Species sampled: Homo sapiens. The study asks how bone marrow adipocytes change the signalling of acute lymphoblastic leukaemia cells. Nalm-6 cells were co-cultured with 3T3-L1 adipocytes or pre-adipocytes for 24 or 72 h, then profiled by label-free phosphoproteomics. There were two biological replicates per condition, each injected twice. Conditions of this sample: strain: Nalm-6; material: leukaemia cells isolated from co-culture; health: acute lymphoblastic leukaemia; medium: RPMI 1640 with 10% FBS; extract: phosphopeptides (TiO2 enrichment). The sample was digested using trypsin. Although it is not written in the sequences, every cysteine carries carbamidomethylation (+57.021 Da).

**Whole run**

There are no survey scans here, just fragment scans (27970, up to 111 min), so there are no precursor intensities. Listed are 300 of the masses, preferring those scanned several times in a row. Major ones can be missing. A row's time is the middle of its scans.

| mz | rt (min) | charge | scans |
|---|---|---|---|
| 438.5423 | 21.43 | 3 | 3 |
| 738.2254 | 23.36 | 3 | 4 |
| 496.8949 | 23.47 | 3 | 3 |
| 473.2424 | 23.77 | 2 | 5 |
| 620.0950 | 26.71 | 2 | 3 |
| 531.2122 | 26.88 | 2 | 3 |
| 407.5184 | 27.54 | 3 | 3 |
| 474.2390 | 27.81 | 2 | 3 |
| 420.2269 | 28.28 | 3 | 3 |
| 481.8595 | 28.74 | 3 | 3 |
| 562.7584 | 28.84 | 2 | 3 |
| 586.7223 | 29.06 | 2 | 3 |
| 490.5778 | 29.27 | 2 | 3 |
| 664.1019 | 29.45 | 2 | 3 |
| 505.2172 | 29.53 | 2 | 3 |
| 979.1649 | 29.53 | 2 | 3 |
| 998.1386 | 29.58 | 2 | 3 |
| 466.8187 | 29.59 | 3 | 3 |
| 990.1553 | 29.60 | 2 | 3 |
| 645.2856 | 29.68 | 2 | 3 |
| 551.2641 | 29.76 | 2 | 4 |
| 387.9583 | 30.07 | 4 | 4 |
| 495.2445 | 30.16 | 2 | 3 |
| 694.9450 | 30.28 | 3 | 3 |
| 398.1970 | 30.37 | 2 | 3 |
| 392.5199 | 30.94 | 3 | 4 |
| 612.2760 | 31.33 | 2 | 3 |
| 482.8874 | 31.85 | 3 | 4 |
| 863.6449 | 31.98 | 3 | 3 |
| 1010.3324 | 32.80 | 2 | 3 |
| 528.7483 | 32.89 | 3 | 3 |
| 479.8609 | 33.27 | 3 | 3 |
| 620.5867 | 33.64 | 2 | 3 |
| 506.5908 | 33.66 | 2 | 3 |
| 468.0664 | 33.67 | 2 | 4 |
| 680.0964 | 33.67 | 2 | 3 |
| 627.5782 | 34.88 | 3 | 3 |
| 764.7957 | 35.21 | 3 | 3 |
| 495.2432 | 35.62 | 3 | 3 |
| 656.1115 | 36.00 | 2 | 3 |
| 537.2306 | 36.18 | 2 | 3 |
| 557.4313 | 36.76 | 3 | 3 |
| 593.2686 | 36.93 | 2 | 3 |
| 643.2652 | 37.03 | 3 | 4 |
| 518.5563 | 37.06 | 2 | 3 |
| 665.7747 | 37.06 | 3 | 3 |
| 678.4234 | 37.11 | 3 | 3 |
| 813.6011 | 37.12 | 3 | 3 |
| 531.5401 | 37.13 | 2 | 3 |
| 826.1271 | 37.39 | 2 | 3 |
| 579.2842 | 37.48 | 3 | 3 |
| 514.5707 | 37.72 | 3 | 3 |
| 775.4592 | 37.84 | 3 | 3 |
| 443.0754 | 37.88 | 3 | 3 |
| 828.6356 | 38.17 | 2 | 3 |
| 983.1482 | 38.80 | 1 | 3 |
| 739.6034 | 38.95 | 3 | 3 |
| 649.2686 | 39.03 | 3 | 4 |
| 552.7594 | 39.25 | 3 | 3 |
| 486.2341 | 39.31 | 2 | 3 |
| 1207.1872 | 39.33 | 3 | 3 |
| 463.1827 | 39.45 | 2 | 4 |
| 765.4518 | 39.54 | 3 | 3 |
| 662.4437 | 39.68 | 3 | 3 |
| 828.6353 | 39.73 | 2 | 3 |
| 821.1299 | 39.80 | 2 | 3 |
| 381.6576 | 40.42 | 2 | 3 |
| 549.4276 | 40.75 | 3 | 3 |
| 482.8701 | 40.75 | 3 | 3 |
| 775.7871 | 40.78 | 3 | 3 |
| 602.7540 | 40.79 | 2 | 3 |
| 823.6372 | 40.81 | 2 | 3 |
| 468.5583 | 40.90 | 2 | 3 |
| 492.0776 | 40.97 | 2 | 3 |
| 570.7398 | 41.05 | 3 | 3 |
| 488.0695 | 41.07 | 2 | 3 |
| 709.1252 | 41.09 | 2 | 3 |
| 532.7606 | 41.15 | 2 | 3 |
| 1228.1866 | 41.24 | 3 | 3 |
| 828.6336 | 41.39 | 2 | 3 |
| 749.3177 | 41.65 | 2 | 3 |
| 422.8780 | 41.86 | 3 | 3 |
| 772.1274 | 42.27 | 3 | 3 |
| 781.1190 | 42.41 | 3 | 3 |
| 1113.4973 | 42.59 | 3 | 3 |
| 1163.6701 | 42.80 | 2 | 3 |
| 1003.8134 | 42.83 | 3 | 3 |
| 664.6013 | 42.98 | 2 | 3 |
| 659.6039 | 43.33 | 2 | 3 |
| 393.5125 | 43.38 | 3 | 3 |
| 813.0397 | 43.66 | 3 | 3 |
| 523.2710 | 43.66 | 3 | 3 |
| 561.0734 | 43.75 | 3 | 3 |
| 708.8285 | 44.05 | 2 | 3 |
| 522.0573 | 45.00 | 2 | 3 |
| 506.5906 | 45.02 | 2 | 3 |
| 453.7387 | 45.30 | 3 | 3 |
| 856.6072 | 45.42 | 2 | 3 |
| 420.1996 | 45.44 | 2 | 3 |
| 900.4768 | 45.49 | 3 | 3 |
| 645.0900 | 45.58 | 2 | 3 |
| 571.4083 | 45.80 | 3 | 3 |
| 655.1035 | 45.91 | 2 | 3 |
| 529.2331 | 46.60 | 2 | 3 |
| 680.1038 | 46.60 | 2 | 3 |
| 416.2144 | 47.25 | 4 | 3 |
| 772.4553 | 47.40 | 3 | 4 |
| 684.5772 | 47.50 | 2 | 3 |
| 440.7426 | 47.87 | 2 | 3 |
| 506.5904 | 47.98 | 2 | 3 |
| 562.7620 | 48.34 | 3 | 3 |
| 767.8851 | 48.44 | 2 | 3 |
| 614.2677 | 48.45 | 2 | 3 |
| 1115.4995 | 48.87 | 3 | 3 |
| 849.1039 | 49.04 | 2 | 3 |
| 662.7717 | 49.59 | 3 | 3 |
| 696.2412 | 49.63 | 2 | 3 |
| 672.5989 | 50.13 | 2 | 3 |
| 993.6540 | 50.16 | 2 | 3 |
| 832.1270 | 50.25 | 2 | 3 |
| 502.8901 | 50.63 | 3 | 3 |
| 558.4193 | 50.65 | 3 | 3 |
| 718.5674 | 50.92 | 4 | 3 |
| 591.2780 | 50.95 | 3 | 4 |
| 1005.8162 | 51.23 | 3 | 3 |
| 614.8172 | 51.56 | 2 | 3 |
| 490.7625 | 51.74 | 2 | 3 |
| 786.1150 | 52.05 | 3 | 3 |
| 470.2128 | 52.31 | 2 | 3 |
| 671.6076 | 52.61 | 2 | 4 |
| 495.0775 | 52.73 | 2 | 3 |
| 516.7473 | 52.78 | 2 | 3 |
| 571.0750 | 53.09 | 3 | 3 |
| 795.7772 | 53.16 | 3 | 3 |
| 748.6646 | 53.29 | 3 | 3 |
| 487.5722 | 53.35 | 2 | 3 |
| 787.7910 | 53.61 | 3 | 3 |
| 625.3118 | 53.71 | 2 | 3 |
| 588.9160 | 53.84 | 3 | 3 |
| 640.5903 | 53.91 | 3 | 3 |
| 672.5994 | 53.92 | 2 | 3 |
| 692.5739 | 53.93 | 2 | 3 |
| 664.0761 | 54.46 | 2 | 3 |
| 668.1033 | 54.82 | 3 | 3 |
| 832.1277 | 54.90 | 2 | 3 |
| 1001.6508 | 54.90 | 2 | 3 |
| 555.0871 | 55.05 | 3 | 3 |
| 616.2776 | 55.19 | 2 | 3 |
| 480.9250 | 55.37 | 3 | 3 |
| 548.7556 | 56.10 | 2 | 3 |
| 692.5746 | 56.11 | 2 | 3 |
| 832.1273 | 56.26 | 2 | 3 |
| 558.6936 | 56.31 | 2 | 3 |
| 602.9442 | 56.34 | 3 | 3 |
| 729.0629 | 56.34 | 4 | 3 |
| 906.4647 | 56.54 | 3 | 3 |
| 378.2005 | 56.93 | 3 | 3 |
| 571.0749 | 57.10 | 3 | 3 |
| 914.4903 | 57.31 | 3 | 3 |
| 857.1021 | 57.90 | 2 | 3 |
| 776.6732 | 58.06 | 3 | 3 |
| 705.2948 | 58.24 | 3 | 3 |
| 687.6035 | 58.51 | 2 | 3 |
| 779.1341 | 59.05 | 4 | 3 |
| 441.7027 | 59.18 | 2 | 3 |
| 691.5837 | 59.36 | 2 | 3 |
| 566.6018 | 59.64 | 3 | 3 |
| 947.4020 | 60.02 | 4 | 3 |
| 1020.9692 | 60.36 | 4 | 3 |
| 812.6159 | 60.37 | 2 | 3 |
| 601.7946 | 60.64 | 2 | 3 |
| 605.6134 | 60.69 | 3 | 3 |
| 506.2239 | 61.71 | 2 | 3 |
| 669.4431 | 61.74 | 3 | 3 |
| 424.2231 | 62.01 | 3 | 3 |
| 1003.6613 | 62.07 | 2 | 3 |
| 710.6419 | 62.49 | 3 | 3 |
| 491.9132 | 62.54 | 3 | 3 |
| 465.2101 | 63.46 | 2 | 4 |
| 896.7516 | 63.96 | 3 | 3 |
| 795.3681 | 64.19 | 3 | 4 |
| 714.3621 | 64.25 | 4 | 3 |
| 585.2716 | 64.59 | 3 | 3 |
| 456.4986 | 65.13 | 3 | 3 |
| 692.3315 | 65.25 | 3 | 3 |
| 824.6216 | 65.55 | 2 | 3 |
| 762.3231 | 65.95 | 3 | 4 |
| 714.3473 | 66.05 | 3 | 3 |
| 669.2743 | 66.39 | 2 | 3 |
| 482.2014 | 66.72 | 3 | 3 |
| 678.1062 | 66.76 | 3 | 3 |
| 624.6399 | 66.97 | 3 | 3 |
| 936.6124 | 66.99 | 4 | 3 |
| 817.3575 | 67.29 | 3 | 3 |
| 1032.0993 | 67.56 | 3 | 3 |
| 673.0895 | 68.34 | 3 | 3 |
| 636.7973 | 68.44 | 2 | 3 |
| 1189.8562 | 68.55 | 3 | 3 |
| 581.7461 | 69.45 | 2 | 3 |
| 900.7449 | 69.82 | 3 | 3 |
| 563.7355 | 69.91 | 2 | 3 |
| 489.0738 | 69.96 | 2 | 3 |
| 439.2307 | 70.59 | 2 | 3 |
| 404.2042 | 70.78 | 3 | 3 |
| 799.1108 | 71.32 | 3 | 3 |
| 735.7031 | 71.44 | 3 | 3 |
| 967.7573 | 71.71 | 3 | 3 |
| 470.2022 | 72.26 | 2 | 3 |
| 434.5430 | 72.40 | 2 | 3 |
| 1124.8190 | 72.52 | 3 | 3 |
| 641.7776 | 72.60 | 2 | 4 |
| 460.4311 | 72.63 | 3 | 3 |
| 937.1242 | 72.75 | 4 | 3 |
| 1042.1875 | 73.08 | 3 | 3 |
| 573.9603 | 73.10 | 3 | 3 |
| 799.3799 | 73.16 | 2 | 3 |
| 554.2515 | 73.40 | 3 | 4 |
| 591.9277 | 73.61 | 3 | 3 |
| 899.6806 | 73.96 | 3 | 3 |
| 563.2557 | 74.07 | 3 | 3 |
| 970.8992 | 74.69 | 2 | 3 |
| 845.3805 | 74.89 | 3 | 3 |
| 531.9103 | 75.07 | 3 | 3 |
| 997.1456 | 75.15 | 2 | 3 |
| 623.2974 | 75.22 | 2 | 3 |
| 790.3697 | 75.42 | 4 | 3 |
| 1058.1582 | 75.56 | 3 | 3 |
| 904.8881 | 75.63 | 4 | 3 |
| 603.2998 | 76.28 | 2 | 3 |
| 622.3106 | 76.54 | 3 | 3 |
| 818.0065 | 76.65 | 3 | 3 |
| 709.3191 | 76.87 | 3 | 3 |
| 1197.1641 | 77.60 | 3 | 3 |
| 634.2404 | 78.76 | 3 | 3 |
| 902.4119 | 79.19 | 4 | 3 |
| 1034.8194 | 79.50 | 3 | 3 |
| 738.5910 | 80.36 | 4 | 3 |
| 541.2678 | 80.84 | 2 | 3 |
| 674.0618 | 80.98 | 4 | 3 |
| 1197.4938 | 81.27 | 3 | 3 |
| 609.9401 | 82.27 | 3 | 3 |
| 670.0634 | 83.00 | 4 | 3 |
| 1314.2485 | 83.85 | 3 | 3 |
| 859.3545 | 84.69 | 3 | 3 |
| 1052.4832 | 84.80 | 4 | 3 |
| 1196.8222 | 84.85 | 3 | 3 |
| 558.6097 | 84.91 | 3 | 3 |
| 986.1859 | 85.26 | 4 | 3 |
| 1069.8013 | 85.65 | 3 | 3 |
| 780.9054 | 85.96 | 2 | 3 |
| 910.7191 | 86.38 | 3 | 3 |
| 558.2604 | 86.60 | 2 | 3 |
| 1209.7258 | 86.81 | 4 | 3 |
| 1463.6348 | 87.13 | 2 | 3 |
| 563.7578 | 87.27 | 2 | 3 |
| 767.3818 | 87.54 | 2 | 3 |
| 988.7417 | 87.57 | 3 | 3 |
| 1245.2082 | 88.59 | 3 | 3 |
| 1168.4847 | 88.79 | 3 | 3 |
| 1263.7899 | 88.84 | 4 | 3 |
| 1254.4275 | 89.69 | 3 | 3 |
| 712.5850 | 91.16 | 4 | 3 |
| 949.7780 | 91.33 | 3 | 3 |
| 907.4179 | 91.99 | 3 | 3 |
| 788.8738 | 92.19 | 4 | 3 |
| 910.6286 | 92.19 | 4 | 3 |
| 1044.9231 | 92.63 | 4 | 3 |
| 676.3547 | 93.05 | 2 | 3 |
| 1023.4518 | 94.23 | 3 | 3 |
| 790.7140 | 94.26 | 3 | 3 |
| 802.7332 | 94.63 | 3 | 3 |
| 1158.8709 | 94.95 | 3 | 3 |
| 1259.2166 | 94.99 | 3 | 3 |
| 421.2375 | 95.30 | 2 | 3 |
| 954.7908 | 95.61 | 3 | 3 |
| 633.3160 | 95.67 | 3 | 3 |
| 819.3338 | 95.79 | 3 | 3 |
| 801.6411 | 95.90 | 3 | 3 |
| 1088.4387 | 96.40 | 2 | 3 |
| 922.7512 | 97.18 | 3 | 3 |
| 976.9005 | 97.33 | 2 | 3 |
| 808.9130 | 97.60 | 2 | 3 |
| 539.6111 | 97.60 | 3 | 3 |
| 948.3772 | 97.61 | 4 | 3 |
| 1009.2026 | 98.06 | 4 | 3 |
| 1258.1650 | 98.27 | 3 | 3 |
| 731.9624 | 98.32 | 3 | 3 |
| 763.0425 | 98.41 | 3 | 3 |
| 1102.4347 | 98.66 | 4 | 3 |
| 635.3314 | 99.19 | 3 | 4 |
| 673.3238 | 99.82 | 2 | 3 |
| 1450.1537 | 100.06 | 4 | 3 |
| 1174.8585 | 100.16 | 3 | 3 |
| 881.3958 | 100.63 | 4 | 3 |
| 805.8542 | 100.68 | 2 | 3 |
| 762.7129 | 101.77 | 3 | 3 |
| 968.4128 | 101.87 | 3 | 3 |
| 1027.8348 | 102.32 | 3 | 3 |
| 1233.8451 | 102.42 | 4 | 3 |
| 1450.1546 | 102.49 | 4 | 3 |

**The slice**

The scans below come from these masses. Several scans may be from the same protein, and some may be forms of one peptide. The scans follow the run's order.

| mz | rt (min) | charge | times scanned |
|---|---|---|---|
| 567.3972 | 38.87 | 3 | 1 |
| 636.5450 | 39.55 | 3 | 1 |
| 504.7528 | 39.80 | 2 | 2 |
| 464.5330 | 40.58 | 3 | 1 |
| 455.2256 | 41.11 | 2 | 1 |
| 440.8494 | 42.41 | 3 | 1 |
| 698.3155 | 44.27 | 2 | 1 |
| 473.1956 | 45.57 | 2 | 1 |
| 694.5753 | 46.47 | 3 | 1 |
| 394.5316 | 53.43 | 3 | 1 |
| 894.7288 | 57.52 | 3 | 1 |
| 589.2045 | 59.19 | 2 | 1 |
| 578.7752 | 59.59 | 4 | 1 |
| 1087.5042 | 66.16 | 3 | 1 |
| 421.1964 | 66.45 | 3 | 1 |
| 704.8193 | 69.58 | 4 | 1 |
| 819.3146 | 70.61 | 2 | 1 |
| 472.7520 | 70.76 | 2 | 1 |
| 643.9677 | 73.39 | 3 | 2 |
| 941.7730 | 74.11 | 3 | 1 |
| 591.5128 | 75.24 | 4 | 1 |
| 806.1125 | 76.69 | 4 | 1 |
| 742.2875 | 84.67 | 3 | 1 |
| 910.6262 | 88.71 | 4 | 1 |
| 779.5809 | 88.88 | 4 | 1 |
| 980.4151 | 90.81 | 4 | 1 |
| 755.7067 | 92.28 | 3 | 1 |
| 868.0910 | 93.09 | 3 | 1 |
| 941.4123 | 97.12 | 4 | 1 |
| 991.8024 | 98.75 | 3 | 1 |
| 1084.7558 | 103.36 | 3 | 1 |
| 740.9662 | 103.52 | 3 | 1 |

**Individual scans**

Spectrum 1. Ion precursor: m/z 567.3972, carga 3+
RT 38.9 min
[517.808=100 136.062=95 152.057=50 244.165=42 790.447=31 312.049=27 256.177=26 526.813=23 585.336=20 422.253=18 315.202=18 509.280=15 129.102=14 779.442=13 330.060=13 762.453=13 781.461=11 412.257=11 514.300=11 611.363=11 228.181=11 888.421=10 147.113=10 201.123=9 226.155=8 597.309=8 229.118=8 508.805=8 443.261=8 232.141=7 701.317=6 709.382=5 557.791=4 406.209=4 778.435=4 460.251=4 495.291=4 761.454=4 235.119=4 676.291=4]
Putative IDs: unassigned

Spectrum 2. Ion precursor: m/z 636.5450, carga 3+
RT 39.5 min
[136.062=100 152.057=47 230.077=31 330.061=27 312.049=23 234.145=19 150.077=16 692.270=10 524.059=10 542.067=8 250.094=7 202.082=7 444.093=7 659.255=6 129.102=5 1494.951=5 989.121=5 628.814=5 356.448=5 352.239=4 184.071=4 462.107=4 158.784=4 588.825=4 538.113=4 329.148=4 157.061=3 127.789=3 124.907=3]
Putative IDs:
1) NDVDDEEVHGS[Phospho]S[Phospho]DDSK: 55%
Protein: Centromere protein C (CENPC, Q03188), if the peptide is right
Labelled peaks:
mz,ion
234.15,y2
230.08,b2
329.15,b3
129.10,y1-H2O
202.08,a2

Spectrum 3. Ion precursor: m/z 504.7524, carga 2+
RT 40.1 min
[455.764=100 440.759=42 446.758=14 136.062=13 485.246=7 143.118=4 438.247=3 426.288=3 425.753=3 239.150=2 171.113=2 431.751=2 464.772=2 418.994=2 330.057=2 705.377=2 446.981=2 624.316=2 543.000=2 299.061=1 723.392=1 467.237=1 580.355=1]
Putative IDs:
1) GLVRPGS[Phospho]SR: 50%
2) GLVRPGSS[Phospho]R: 35%
The peaks do not settle the modification site.
Protein: YLP motif-containing protein 1 (YLPM1, P49750)
Labelled peaks (best match):
mz,ion
171.11,b2
426.29,b4
580.36,b6
485.25,y5-H3PO4
467.24,y8-H2O 2+
143.12,a2
455.76,parent-H3PO4 2+

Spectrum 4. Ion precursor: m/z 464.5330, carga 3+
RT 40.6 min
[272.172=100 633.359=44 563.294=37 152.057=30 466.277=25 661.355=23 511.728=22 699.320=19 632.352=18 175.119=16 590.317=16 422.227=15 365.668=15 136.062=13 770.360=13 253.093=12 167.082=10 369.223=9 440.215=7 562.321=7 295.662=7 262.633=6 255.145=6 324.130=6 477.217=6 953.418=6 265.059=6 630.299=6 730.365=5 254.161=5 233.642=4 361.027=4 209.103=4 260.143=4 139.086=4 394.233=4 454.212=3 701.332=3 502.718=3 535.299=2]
Putative IDs:
1) S[Phospho]PNRFDAHDPR: 99%
Protein: Msx2-interacting protein (SPEN, Q96T58)
Labelled peaks:
mz,ion
175.12,y1
272.17,y2
262.63,y4 2+
265.06,b2
254.16,y2-H2O
255.15,y2-NH3
167.08,b2-H3PO4
699.32,b6-H3PO4
770.36,b7-H3PO4
454.21,b8-H3PO4 2+
511.73,b9-H3PO4 2+
324.13,internal DAH
630.30,internal PNRFD
701.33,internal PNRFDA

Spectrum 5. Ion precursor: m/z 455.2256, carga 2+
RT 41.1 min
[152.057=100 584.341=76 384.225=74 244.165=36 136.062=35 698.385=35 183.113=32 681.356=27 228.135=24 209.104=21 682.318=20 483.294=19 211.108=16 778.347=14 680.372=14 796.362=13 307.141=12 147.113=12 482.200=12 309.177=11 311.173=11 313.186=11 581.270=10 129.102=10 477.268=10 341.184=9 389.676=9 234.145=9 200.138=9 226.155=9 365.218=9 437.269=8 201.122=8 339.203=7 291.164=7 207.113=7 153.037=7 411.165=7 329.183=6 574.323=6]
Putative IDs:
1) LNTVAS[Phospho]PK: 99%
Protein: Msx2-interacting protein (SPEN, Q96T58)
Labelled peaks:
mz,ion
147.11,y1
244.17,y2
411.17,y3
482.20,y4
581.27,y5
682.32,y6
796.36,y7
228.14,b2
329.18,b3
129.10,y1-H2O
226.16,y2-H2O
313.19,y3-H3PO4
384.23,y4-H3PO4
483.29,y5-H3PO4
584.34,y6-H3PO4
698.39,y7-H3PO4
778.35,y7-H2O
389.68,y7-H2O 2+
211.11,b2-NH3
311.17,b3-H2O
200.14,a2
183.11,internal TV-H2O
201.12,internal TV

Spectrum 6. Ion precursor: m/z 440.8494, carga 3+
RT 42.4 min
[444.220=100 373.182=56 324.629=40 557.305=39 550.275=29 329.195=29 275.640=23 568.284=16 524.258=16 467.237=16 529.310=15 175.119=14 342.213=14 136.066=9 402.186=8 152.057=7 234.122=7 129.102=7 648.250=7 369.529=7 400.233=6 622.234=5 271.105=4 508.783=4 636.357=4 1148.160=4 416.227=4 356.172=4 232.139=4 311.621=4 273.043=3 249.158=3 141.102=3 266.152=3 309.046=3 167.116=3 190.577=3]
Putative IDs:
1) RTDALT[Phospho]S[Phospho]SPGR: 75%
2) RTDALTS[Phospho]S[Phospho]PGR: 15%
3) RTDALT[Phospho]SS[Phospho]PGR: 10%
The peaks do not settle the modification site.
Protein: DNA replication licensing factor MCM2 (MCM2, P49736)
Labelled peaks (best match):
mz,ion
175.12,y1
232.14,y2
329.20,y3
416.23,y4
373.18,b3
444.22,b4
557.31,b5
529.31,a5

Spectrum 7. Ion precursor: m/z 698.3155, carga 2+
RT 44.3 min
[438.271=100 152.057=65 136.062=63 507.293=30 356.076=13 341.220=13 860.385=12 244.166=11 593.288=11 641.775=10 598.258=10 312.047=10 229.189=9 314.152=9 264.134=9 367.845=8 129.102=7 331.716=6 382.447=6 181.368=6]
Putative IDs:
1) LSMEDSKS[Phospho]PPPK: 90%
2) LSMEDS[Phospho]KSPPPK: 5%
The peaks do not settle the modification site.
Protein: Regulation of nuclear pre-mRNA domain-containing protein 1B (RPRD1B, Q9NQG5)
Labelled peaks (best match):
mz,ion
244.17,y2
341.22,y3
438.27,y4
598.26,y10 2+
641.78,y11 2+
129.10,y1-H2O
507.29,y5-H3PO4
314.15,b3-H2O
860.39,b8-H3PO4

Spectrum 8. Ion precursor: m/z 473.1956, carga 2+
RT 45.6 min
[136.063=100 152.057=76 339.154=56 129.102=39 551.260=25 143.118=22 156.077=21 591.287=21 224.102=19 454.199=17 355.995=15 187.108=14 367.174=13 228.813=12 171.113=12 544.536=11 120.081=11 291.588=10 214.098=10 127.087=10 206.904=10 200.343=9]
Putative IDs:
1) GLS[Phospho]GPSGPGH: 99%
Protein: Scaffold attachment factor B2 (SAFB2, Q14151)
Labelled peaks:
mz,ion
156.08,y1
367.17,y4
454.20,y5
551.26,y6
171.11,b2
339.15,y8-H3PO4 2+
143.12,a2

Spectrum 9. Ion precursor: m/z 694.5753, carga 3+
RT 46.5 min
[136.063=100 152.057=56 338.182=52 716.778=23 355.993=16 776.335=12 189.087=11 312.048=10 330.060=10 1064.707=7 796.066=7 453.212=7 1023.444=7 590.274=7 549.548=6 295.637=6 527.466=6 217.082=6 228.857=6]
Putative IDs:
1) SEDGYHS[Phospho]DGDYGEHDYR: 85%
Protein: RNA-binding protein 5 (RBM5, P52756)
Labelled peaks:
mz,ion
338.18,y2
453.21,y3
590.27,y4
295.64,y4 2+
776.34,y6
217.08,b2
716.78,y12-H3PO4 2+
189.09,a2

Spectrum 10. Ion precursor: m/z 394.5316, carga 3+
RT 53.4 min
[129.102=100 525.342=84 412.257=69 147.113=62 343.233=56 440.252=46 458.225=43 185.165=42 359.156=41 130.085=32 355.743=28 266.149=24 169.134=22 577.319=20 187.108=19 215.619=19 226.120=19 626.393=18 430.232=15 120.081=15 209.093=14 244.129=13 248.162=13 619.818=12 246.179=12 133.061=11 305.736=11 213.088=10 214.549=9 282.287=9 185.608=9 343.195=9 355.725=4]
Putative IDs:
1) DKDVTLS[Phospho]PVK: 98%
Protein: Biorientation of chromosomes in cell division protein 1-like 1 (BOD1L1, Q8NFC6)
Labelled peaks:
mz,ion
147.11,y1
246.18,y2
343.23,y3
244.13,b2
359.16,b3
458.23,b4
129.10,y1-H2O
130.09,y1-NH3
412.26,y4-H3PO4
525.34,y5-H3PO4
626.39,y6-H3PO4
226.12,b2-H2O
430.23,a4
343.20,internal KDV

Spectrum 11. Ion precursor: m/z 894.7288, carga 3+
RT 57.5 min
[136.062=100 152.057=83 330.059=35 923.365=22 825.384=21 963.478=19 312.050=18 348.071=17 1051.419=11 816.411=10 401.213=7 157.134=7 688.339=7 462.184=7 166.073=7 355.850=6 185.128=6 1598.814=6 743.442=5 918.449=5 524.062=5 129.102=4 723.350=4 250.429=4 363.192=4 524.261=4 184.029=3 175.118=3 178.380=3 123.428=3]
Putative IDs:
1) ATIHGHAGAFPAAGDAGEGAPGGGSS[Phospho]PER: 75%
2) ATIHGHAGAFPAAGDAGEGAPGGGS[Phospho]SPER: 15%
The peaks do not settle the modification site.
Protein: Proline and serine-rich protein 2 (PROSER2, Q86WR7)
Labelled peaks (best match):
mz,ion
175.12,y1
401.21,y3
923.37,y9
462.18,y9 2+
1051.42,y11
816.41,b9
963.48,b10
723.35,b16 2+
825.38,y9-H3PO4

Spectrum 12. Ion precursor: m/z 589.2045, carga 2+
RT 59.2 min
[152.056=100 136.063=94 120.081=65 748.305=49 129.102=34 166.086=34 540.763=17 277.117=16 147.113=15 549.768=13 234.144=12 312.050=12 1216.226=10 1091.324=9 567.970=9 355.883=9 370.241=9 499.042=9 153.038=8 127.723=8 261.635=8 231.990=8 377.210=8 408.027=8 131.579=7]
Putative IDs: no confident match

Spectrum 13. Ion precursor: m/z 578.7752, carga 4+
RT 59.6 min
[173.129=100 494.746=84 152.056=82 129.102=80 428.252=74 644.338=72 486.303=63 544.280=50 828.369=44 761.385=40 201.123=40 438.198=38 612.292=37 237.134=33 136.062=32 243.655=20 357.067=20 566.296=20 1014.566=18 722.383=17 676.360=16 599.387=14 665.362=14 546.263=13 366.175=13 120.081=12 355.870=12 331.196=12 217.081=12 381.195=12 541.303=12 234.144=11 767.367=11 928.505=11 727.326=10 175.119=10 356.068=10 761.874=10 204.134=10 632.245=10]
Putative IDs:
1) SLVHEVGKPPQDVTDDS[Phospho]PPSK: 98%
Protein: Msx2-interacting protein (SPEN, Q96T58)
Labelled peaks:
mz,ion
234.14,y2
331.20,y3
428.25,y4
201.12,b2
566.30,b5
665.36,b6
722.38,b7
644.34,b12 2+
129.10,y1-H2O
612.29,y6-H3PO4
727.33,y7-H3PO4
828.37,y8-H3PO4
173.13,a2
366.18,internal VHE
438.20,internal PPQD

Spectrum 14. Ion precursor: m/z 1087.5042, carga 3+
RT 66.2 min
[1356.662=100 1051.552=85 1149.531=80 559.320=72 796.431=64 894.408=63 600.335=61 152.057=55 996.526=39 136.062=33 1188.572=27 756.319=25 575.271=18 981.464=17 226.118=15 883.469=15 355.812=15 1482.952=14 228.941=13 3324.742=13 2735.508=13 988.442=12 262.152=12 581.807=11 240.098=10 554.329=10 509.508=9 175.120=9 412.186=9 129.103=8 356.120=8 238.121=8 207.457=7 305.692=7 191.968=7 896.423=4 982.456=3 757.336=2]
Putative IDs:
1) KASVVDPSTESSPAPQEGSEQPASPAS[Phospho]PLSSR: 90%
Protein: TBC1 domain family member 9B (TBC1D9B, Q66K14)
Labelled peaks:
mz,ion
175.12,y1
262.15,y2
559.32,y5
894.41,y8
1149.53,y11
575.27,y11 2+
988.44,y19 2+
600.34,b6
1188.57,b12
1356.66,b14
796.43,y8-H3PO4
883.47,y9-H3PO4
1051.55,y11-H3PO4
226.12,internal PQ

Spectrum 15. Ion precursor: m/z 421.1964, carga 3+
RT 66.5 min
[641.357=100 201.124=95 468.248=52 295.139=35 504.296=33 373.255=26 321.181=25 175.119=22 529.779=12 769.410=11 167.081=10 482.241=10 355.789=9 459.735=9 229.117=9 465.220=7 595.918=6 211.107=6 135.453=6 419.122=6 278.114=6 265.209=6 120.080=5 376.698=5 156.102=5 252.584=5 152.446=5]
Putative IDs:
1) DLS[Phospho]PQHMVVR: 99%
Protein: Histidine--tRNA ligase, mitochondrial (HARS2, P49590)
Labelled peaks:
mz,ion
175.12,y1
373.26,y3
504.30,y4
641.36,y5
321.18,y5 2+
769.41,y6
229.12,b2
376.70,y6-NH3 2+
468.25,y8-H3PO4 2+
211.11,b2-H2O
201.12,a2

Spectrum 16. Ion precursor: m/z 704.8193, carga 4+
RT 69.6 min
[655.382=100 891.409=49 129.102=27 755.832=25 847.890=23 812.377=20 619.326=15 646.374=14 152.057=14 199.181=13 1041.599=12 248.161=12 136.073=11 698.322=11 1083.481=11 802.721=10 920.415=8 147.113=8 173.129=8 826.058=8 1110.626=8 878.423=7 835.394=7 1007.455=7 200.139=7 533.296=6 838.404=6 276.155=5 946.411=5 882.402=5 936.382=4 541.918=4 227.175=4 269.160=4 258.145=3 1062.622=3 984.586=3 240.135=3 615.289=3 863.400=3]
Putative IDs: unassigned

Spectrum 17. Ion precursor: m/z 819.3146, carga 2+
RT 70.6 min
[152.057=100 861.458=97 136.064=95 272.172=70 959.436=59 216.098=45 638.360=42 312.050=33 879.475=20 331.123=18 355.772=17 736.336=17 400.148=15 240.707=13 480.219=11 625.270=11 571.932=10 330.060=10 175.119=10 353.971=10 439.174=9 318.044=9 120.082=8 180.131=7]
Putative IDs:
1) SQDSYPGS[Phospho]PSLS[Phospho]PR: 85%
2) SQDS[Phospho]YPGSPSLS[Phospho]PR: 10%
The peaks do not settle the modification site.
Protein: Ran-binding protein 10 (RANBP10, Q6VN20)
Labelled peaks (best match):
mz,ion
175.12,y1
272.17,y2
439.17,y3
736.34,y6
216.10,b2
331.12,b3
638.36,y6-H3PO4
959.44,y9-H3PO4
480.22,y9-H3PO4 2+
400.15,b4-H2O

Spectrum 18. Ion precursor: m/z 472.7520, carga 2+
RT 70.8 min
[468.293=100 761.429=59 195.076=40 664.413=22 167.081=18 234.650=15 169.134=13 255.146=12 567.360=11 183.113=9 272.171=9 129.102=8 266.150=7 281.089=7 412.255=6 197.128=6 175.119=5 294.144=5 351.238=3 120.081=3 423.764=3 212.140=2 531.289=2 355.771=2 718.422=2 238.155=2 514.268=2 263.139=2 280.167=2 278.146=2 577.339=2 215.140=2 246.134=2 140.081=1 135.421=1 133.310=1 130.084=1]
Putative IDs:
1) LS[Phospho]PVPVPR: 99%
Protein: Isoform 1 of RNA-binding protein Raly (RALY, Q9UKM9-2) (or a close relative)
Labelled peaks:
mz,ion
175.12,y1
272.17,y2
468.29,y4
234.65,y4 2+
567.36,y5
664.41,y6
281.09,b2
255.15,y2-NH3
183.11,b2-H3PO4
280.17,b3-H3PO4
423.76,parent-H3PO4 2+
169.13,internal PV-CO
197.13,internal PV

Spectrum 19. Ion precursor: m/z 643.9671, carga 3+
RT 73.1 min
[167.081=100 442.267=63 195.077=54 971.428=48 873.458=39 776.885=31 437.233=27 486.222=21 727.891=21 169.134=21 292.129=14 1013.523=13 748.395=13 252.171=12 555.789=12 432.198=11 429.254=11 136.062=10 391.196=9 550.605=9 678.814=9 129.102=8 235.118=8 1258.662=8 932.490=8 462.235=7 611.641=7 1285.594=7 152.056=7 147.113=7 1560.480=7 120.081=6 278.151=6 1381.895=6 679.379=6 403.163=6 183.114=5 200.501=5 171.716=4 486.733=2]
Putative IDs:
1) LS[Phospho]PPVASGGIPHQS[Phospho]PPTK: 90%
Protein: Msx2-interacting protein (SPEN, Q96T58)
Labelled peaks:
mz,ion
147.11,y1
442.27,y4
971.43,y8
486.22,y8 2+
1285.59,y12
678.81,y13 2+
776.89,y15 2+
550.61,y16 3+
129.10,y1-H2O
873.46,y8-H3PO4
437.23,y8-H3PO4 2+
1258.66,y13-H3PO4
727.89,y15-H3PO4 2+
183.11,b2-H3PO4
748.40,b9-H3PO4
235.12,internal PH

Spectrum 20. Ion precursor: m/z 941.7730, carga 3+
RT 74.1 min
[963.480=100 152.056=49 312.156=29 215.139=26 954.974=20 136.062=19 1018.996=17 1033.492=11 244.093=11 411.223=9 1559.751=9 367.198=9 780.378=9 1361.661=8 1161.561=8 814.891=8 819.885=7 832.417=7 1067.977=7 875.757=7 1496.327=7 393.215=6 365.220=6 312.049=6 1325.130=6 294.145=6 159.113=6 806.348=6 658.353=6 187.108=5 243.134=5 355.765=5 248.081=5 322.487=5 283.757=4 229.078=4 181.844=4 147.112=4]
Putative IDs:
1) ELSVQDQPSLS[Phospho]PTSLQNSSSHTTTAK: 85%
2) ELSVQDQPS[Phospho]LSPTSLQNSSSHTTTAK: 5%
The peaks do not settle the modification site.
Protein: Isoform 2 of CCR4-NOT transcription complex subunit 4 (CNOT4, O95628-2) (or a close relative)
Labelled peaks (best match):
mz,ion
147.11,y1
658.35,y6
832.42,y8
1033.49,y10
1161.56,y11
1361.66,y13
1559.75,y15
780.38,y15 2+
243.13,b2
814.89,y16-H3PO4 2+
963.48,y19-H3PO4 2+
1067.98,y20-NH3 2+
312.16,b3-H2O
411.22,b4-H2O
215.14,a2
159.11,internal SV-CO
187.11,internal SV
244.09,internal QD

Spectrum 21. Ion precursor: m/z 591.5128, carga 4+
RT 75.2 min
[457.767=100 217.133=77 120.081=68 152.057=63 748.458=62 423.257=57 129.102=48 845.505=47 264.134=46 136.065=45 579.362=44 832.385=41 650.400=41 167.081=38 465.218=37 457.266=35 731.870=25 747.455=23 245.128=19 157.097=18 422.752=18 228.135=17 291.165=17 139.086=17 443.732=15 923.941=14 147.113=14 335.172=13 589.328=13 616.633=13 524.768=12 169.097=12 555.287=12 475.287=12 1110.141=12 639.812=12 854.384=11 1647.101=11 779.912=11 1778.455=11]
Putative IDs:
1) PFSSPSMS[Phospho]PSHGMNIHNLASGK: 40%
2) PFSSPS[Phospho]MSPSHGMNIHNLASGK: 25%
3) PFSS[Phospho]PSMSPSHGMNIHNLASGK: 20%
4) PFS[Phospho]SPSMSPSHGMNIHNLASGK: 5%
The peaks do not settle the modification site.
Protein: Ran-binding protein 9 (RANBP9, Q96S59)
Labelled peaks (best match):
mz,ion
147.11,y1
291.17,y3
475.29,y5
589.33,y6
245.13,b2
129.10,y1-H2O
923.94,y18-H3PO4 2+
217.13,a2
120.08,Imm-F

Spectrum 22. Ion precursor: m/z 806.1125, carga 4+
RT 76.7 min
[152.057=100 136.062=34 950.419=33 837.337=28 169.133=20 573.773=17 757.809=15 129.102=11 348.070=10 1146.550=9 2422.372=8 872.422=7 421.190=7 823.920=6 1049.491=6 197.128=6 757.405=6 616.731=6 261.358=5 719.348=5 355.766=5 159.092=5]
Putative IDs:
1) EDKPEGQS[Phospho]PVKAEWPSETPVLCQQCGGK: 45%
2) EDKPEGQSPVKAEWPS[Phospho]ETPVLCQQCGGK: 10%
3) EDKPEGQSPVKAEWPSET[Phospho]PVLCQQCGGK: 5%
The peaks do not settle the modification site.
Protein: (E3-independent) E2 ubiquitin-conjugating enzyme (UBE2O, Q9C0C9), if the peptide is right
Labelled peaks (best match):
mz,ion
421.19,y4
837.34,y7
950.42,y8
1049.49,y9
1146.55,y10
573.77,y10 2+
129.10,y1-H2O
159.09,Imm-W

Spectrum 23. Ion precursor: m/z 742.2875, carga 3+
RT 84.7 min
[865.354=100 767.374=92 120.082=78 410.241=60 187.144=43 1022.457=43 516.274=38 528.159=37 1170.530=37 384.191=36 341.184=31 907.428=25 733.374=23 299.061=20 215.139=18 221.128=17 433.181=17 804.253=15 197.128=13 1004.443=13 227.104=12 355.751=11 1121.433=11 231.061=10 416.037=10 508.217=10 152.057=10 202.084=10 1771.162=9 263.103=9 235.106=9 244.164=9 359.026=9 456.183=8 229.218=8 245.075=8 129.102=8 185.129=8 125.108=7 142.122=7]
Putative IDs:
1) EADDDEEVDDNIPEMPS[Phospho]PK: 60%
Protein: DNA (cytosine-5)-methyltransferase 1 (DNMT1, P26358), if the peptide is right
Labelled peaks:
mz,ion
244.16,y2
508.22,y4
865.35,y7
433.18,y7 2+
804.25,b7
129.10,y1-H2O
410.24,y4-H3PO4
767.37,y7-H3PO4
384.19,y7-H3PO4 2+
528.16,b5-H2O
227.10,internal PE
231.06,internal DD
245.08,internal DE

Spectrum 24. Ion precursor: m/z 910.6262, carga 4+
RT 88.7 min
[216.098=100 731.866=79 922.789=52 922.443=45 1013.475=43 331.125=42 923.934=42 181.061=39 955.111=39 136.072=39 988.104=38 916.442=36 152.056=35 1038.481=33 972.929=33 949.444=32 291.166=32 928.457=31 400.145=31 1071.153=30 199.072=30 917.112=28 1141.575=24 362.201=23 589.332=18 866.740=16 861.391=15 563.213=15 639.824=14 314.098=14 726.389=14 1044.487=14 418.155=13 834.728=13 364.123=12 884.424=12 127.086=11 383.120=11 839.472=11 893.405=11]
Putative IDs:
1) SQDSYPVS[Phospho]PRPFSS[Phospho]PSMS[Phospho]PSHGMNIHNLASGK: 60%
2) SQDSYPVS[Phospho]PRPFSS[Phospho]PS[Phospho]MSPSHGMNIHNLASGK: 10%
3) SQDSYPVS[Phospho]PRPFS[Phospho]SPSMS[Phospho]PSHGMNIHNLASGK: 5%
4) SQDSYPVSPRPFS[Phospho]S[Phospho]PSMS[Phospho]PSHGMNIHNLASGK: 5%
The peaks do not settle the modification site.
Protein: Ran-binding protein 9 (RANBP9, Q96S59)
Labelled peaks (best match):
mz,ion
291.17,y3
362.20,y4
589.33,y6
726.39,y7
839.47,y8
1141.58,y11
639.82,y12 2+
731.87,y14 2+
972.93,y18 2+
216.10,b2
331.13,b3
418.16,b4
923.93,y18-H3PO4 2+
199.07,b2-NH3
314.10,b3-NH3
400.15,b4-H2O
563.21,b5-H2O
364.12,internal PVS[Phospho]

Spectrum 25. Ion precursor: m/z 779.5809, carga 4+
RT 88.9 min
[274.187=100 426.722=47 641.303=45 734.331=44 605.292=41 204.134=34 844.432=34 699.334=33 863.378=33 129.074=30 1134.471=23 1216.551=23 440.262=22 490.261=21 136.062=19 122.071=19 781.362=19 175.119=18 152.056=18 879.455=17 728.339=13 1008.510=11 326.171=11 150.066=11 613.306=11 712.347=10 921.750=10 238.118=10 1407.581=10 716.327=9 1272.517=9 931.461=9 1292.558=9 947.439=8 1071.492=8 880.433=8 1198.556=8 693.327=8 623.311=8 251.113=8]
Putative IDs:
1) AGQDMGLEHGFEKPLDSAMS[Phospho]AEEDTDVR: 85%
Protein: M-phase phosphoprotein 8 (MPHOSPH8, Q99549)
Labelled peaks:
mz,ion
175.12,y1
274.19,y2
490.26,y4
605.29,y5
734.33,y6
863.38,y7
716.33,y6-H2O
1134.47,y10-H3PO4
1407.58,y13-H3PO4
326.17,internal PLD

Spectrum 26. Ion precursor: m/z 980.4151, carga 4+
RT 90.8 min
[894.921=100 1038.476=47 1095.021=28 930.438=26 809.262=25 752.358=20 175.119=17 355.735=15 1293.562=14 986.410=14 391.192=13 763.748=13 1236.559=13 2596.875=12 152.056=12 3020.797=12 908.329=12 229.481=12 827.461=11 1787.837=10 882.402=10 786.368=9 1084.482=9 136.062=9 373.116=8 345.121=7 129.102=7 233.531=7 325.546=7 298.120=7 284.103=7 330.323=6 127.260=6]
Putative IDs:
1) HETS[Phospho]DHEAEEPDCIISEAPTSPLGHLTSEYDTDR: 60%
2) HET[Phospho]SDHEAEEPDCIISEAPTSPLGHLTSEYDTDR: 30%
The peaks do not settle the modification site.
Protein: Dynamin-binding protein (DNMBP, Q6XZF7)
Labelled peaks (best match):
mz,ion
175.12,y1
391.19,y3
986.41,y8
1236.56,y10
1293.56,y11
752.36,y13 2+
894.92,y16 2+
930.44,y17 2+
1038.48,y19 2+
1095.02,y20 2+
809.26,b13 2+
373.12,internal PDC

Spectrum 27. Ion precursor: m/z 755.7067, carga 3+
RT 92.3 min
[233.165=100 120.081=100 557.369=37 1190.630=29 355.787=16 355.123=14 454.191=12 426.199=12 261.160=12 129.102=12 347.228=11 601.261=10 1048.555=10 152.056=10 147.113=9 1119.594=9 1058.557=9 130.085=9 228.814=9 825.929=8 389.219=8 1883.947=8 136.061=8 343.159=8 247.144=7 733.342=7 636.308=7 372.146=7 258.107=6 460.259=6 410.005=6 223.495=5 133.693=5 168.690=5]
Putative IDs:
1) FIQENVFVAANHNGS[Phospho]PLSIK: 90%
Protein: Uridine 5'-monophosphate synthase (UMPS, P11172)
Labelled peaks:
mz,ion
147.11,y1
347.23,y3
557.37,y5
261.16,b2
389.22,b3
1048.56,b9
1119.59,b10
129.10,y1-H2O
130.09,y1-NH3
1190.63,y12-H3PO4
233.17,a2
247.14,internal VF
258.11,internal QE
460.26,internal NVFV
120.08,Imm-F

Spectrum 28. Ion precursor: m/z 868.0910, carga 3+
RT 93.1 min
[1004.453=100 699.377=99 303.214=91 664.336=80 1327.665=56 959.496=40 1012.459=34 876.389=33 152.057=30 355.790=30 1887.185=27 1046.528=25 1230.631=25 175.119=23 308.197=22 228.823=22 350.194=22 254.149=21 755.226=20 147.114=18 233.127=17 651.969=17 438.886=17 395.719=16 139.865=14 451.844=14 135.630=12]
Putative IDs:
1) ASLPPLPLY[Phospho]DQPPSSPYPSPDKR: 80%
2) AS[Phospho]LPPLPLYDQPPSSPYPSPDKR: 10%
The peaks do not settle the modification site.
Protein: F-BAR and double SH3 domains protein 2 (FCHSD2, O94868)
Labelled peaks (best match):
mz,ion
175.12,y1
303.21,y2
699.38,y6
350.19,y6 2+
959.50,y8
1046.53,y9
1327.67,y12
664.34,y12 2+
1012.46,y17 2+
254.15,b3-H2O
308.20,internal LPP

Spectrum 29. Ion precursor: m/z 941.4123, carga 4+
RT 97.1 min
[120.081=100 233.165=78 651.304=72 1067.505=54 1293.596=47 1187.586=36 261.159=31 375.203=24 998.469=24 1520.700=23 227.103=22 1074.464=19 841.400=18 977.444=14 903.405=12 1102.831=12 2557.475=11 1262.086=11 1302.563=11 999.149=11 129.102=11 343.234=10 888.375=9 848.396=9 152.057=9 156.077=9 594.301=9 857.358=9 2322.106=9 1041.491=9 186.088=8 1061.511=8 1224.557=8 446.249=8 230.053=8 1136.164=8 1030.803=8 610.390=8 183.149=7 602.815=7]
Putative IDs:
1) FLNAEGS[Phospho]GGIVGHDEISRCS[Phospho]LSEPLESDEADLAK: 15%
2) FLNAEGS[Phospho]GGIVGHDEISRCSLS[Phospho]EPLESDEADLAK: 10%
3) FLNAEGS[Phospho]GGIVGHDEIS[Phospho]RCSLSEPLESDEADLAK: 10%
4) FLNAEGSGGIVGHDEIS[Phospho]RCS[Phospho]LSEPLESDEADLAK: 10%
The peaks do not settle the modification site.
Protein: Centromere protein C (CENPC, Q03188), if the peptide is right
Labelled peaks (best match):
mz,ion
848.40,y8
977.44,y9
1187.59,y11
594.30,y11 2+
261.16,b2
375.20,b3
129.10,y1-H2O
1302.56,b13-NH3
233.17,a2
120.08,Imm-F

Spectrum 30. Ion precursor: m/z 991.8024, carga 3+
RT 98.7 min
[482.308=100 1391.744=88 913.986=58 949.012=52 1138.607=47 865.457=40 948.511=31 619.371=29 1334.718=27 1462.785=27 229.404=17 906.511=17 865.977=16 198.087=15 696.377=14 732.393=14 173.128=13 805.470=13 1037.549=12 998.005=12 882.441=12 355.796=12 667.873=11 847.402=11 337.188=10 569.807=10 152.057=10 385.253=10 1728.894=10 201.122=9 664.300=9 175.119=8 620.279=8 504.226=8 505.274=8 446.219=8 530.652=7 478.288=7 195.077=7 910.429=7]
Putative IDs:
1) TVQS[Phospho]PNSSVPS[Phospho]PGLAGPVTMTSVHPPIR: 75%
2) TVQSPNSS[Phospho]VPS[Phospho]PGLAGPVTMTSVHPPIR: 5%
3) TVQSPNS[Phospho]SVPS[Phospho]PGLAGPVTMTSVHPPIR: 5%
The peaks do not settle the modification site.
Protein: Transcription intermediary factor 1-alpha (TRIM24, O15164)
Labelled peaks (best match):
mz,ion
175.12,y1
385.25,y3
482.31,y4
619.37,y5
805.47,y7
906.51,y8
1037.55,y9
1138.61,y10
569.81,y10 2+
1334.72,y12
667.87,y12 2+
1391.74,y13
696.38,y13 2+
1462.79,y14
201.12,b2
948.51,y19-H3PO4 2+
882.44,b9-H3PO4
173.13,a2
949.01,y19-H3PO4 2+ isotope

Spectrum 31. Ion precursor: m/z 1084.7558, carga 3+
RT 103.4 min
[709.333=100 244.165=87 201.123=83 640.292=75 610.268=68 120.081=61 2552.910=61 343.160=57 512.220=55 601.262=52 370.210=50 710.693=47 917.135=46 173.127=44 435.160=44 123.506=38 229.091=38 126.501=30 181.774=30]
Putative IDs:
1) LSLNNDIFEANS[Phospho]DSDQQS[Phospho]ETKEDTS[Phospho]PK: 10%
2) LSLNNDIFEANSDS[Phospho]DQQS[Phospho]ETKEDTS[Phospho]PK: 10%
3) LSLNNDIFEANSDSDQQS[Phospho]ET[Phospho]KEDTS[Phospho]PK: 5%
4) LSLNNDIFEANSDSDQQS[Phospho]ETKEDT[Phospho]S[Phospho]PK: 5%
The peaks do not settle the modification site.
Protein: M-phase phosphoprotein 8 (MPHOSPH8, Q99549), if the peptide is right
Labelled peaks (best match):
mz,ion
244.17,y2
512.22,y4
201.12,b2
640.29,b6-NH3
173.13,a2
343.16,internal NDI
120.08,Imm-F

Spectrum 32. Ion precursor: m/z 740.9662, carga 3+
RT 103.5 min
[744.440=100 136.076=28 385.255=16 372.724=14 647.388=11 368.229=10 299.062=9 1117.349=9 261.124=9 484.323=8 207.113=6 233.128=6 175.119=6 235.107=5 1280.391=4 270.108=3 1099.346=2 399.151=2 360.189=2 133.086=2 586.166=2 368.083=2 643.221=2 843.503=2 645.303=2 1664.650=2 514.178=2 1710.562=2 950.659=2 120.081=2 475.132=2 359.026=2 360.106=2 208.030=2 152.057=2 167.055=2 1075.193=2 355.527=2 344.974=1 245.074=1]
Putative IDs:
1) S[Phospho]EAEDEDDEDYVPYVPLR: 99%
Protein: Probable ATP-dependent RNA helicase DDX41 (DDX41, Q9UJV9)
Labelled peaks:
mz,ion
175.12,y1
385.26,y3
484.32,y4
647.39,y5
744.44,y6
372.72,y6 2+
843.50,y7
368.08,b3
368.23,y3-NH3
270.11,b3-H3PO4
399.15,b4-H3PO4
514.18,b5-H3PO4
643.22,b6-H3PO4
1117.35,b10-H3PO4
233.13,internal PY-CO
245.07,internal ED
261.12,internal PY
360.11,internal DED
360.19,internal YVP
475.13,internal DEDD
136.08,Imm-Y

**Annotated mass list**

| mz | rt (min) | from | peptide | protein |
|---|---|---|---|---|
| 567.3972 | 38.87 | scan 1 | unassigned | - |
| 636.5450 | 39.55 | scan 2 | NDVDDEEVHGS[Phospho]S[Phospho]DDSK (uncertain) | CENPC, if the peptide is right |
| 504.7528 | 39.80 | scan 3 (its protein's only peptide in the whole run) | GLVRPGS[Phospho]SR (site uncertain) | YLPM1 (rests on one peptide) |
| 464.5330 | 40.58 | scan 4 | S[Phospho]PNRFDAHDPR | SPEN |
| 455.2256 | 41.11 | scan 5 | LNTVAS[Phospho]PK | SPEN |
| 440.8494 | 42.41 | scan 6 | RTDALT[Phospho]S[Phospho]SPGR (site uncertain) | MCM2 |
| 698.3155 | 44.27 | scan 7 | LSMEDSKS[Phospho]PPPK (site uncertain) | RPRD1B |
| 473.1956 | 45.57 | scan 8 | GLS[Phospho]GPSGPGH | SAFB2 |
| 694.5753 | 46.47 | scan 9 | SEDGYHS[Phospho]DGDYGEHDYR | RBM5 |
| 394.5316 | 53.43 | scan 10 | DKDVTLS[Phospho]PVK | BOD1L1 |
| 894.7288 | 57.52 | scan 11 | ATIHGHAGAFPAAGDAGEGAPGGGSS[Phospho]PER (site uncertain) | PROSER2 |
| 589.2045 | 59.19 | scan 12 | unassigned | - |
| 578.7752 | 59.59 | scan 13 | SLVHEVGKPPQDVTDDS[Phospho]PPSK | SPEN |
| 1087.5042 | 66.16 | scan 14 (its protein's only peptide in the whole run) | KASVVDPSTESSPAPQEGSEQPASPAS[Phospho]PLSSR | TBC1D9B (rests on one peptide) |
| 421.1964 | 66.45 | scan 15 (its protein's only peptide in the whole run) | DLS[Phospho]PQHMVVR | HARS2 (rests on one peptide) |
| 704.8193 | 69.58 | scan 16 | unassigned | - |
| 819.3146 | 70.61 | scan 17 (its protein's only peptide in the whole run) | SQDSYPGS[Phospho]PSLS[Phospho]PR (site uncertain) | RANBP10 (rests on one peptide) |
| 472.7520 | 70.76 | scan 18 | LS[Phospho]PVPVPR | RALY (or a close relative) |
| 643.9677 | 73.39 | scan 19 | LS[Phospho]PPVASGGIPHQS[Phospho]PPTK | SPEN |
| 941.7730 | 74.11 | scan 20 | ELSVQDQPSLS[Phospho]PTSLQNSSSHTTTAK (site uncertain) | CNOT4 (or a close relative) |
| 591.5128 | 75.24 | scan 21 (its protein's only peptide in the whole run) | PFSSPSMS[Phospho]PSHGMNIHNLASGK (site uncertain) | RANBP9 (rests on one peptide) |
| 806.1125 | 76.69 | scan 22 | EDKPEGQS[Phospho]PVKAEWPSETPVLCQQCGGK (only a guess) | UBE2O, if the peptide is right |
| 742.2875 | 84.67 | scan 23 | EADDDEEVDDNIPEMPS[Phospho]PK (uncertain) | DNMT1, if the peptide is right |
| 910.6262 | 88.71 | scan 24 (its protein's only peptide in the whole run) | SQDSYPVS[Phospho]PRPFSS[Phospho]PSMS[Phospho]PSHGMNIHNLASGK (site uncertain) | RANBP9 (rests on one peptide) |
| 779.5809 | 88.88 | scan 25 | AGQDMGLEHGFEKPLDSAMS[Phospho]AEEDTDVR | MPHOSPH8 |
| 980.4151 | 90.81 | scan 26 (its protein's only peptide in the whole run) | HETS[Phospho]DHEAEEPDCIISEAPTSPLGHLTSEYDTDR (site uncertain) | DNMBP (rests on one peptide) |
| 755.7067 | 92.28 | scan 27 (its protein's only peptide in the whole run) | FIQENVFVAANHNGS[Phospho]PLSIK | UMPS (rests on one peptide) |
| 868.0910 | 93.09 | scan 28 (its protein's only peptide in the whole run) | ASLPPLPLY[Phospho]DQPPSSPYPSPDKR (site uncertain) | FCHSD2 (rests on one peptide) |
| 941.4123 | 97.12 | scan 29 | FLNAEGS[Phospho]GGIVGHDEISRCS[Phospho]LSEPLESDEADLAK (only a guess) | CENPC, if the peptide is right |
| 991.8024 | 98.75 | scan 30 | TVQS[Phospho]PNSSVPS[Phospho]PGLAGPVTMTSVHPPIR (site uncertain) | TRIM24 |
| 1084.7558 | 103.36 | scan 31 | LSLNNDIFEANS[Phospho]DSDQQS[Phospho]ETKEDTS[Phospho]PK (only a guess) | MPHOSPH8, if the peptide is right |
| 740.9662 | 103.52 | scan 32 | S[Phospho]EAEDEDDEDYVPYVPLR | DDX41 |

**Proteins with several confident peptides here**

- Scans 4, 5, 13 and 19: 4 peptides of Msx2-interacting protein (SPEN, Q96T58). These scans cover residues 190-200, 1057-1064, 1206-1226 and 2480-2497 of its 3664 residues.
- Scans 21 and 24: 2 peptides of Ran-binding protein 9 (RANBP9, Q96S59). These scans cover residues 470-501 of its 729 residues.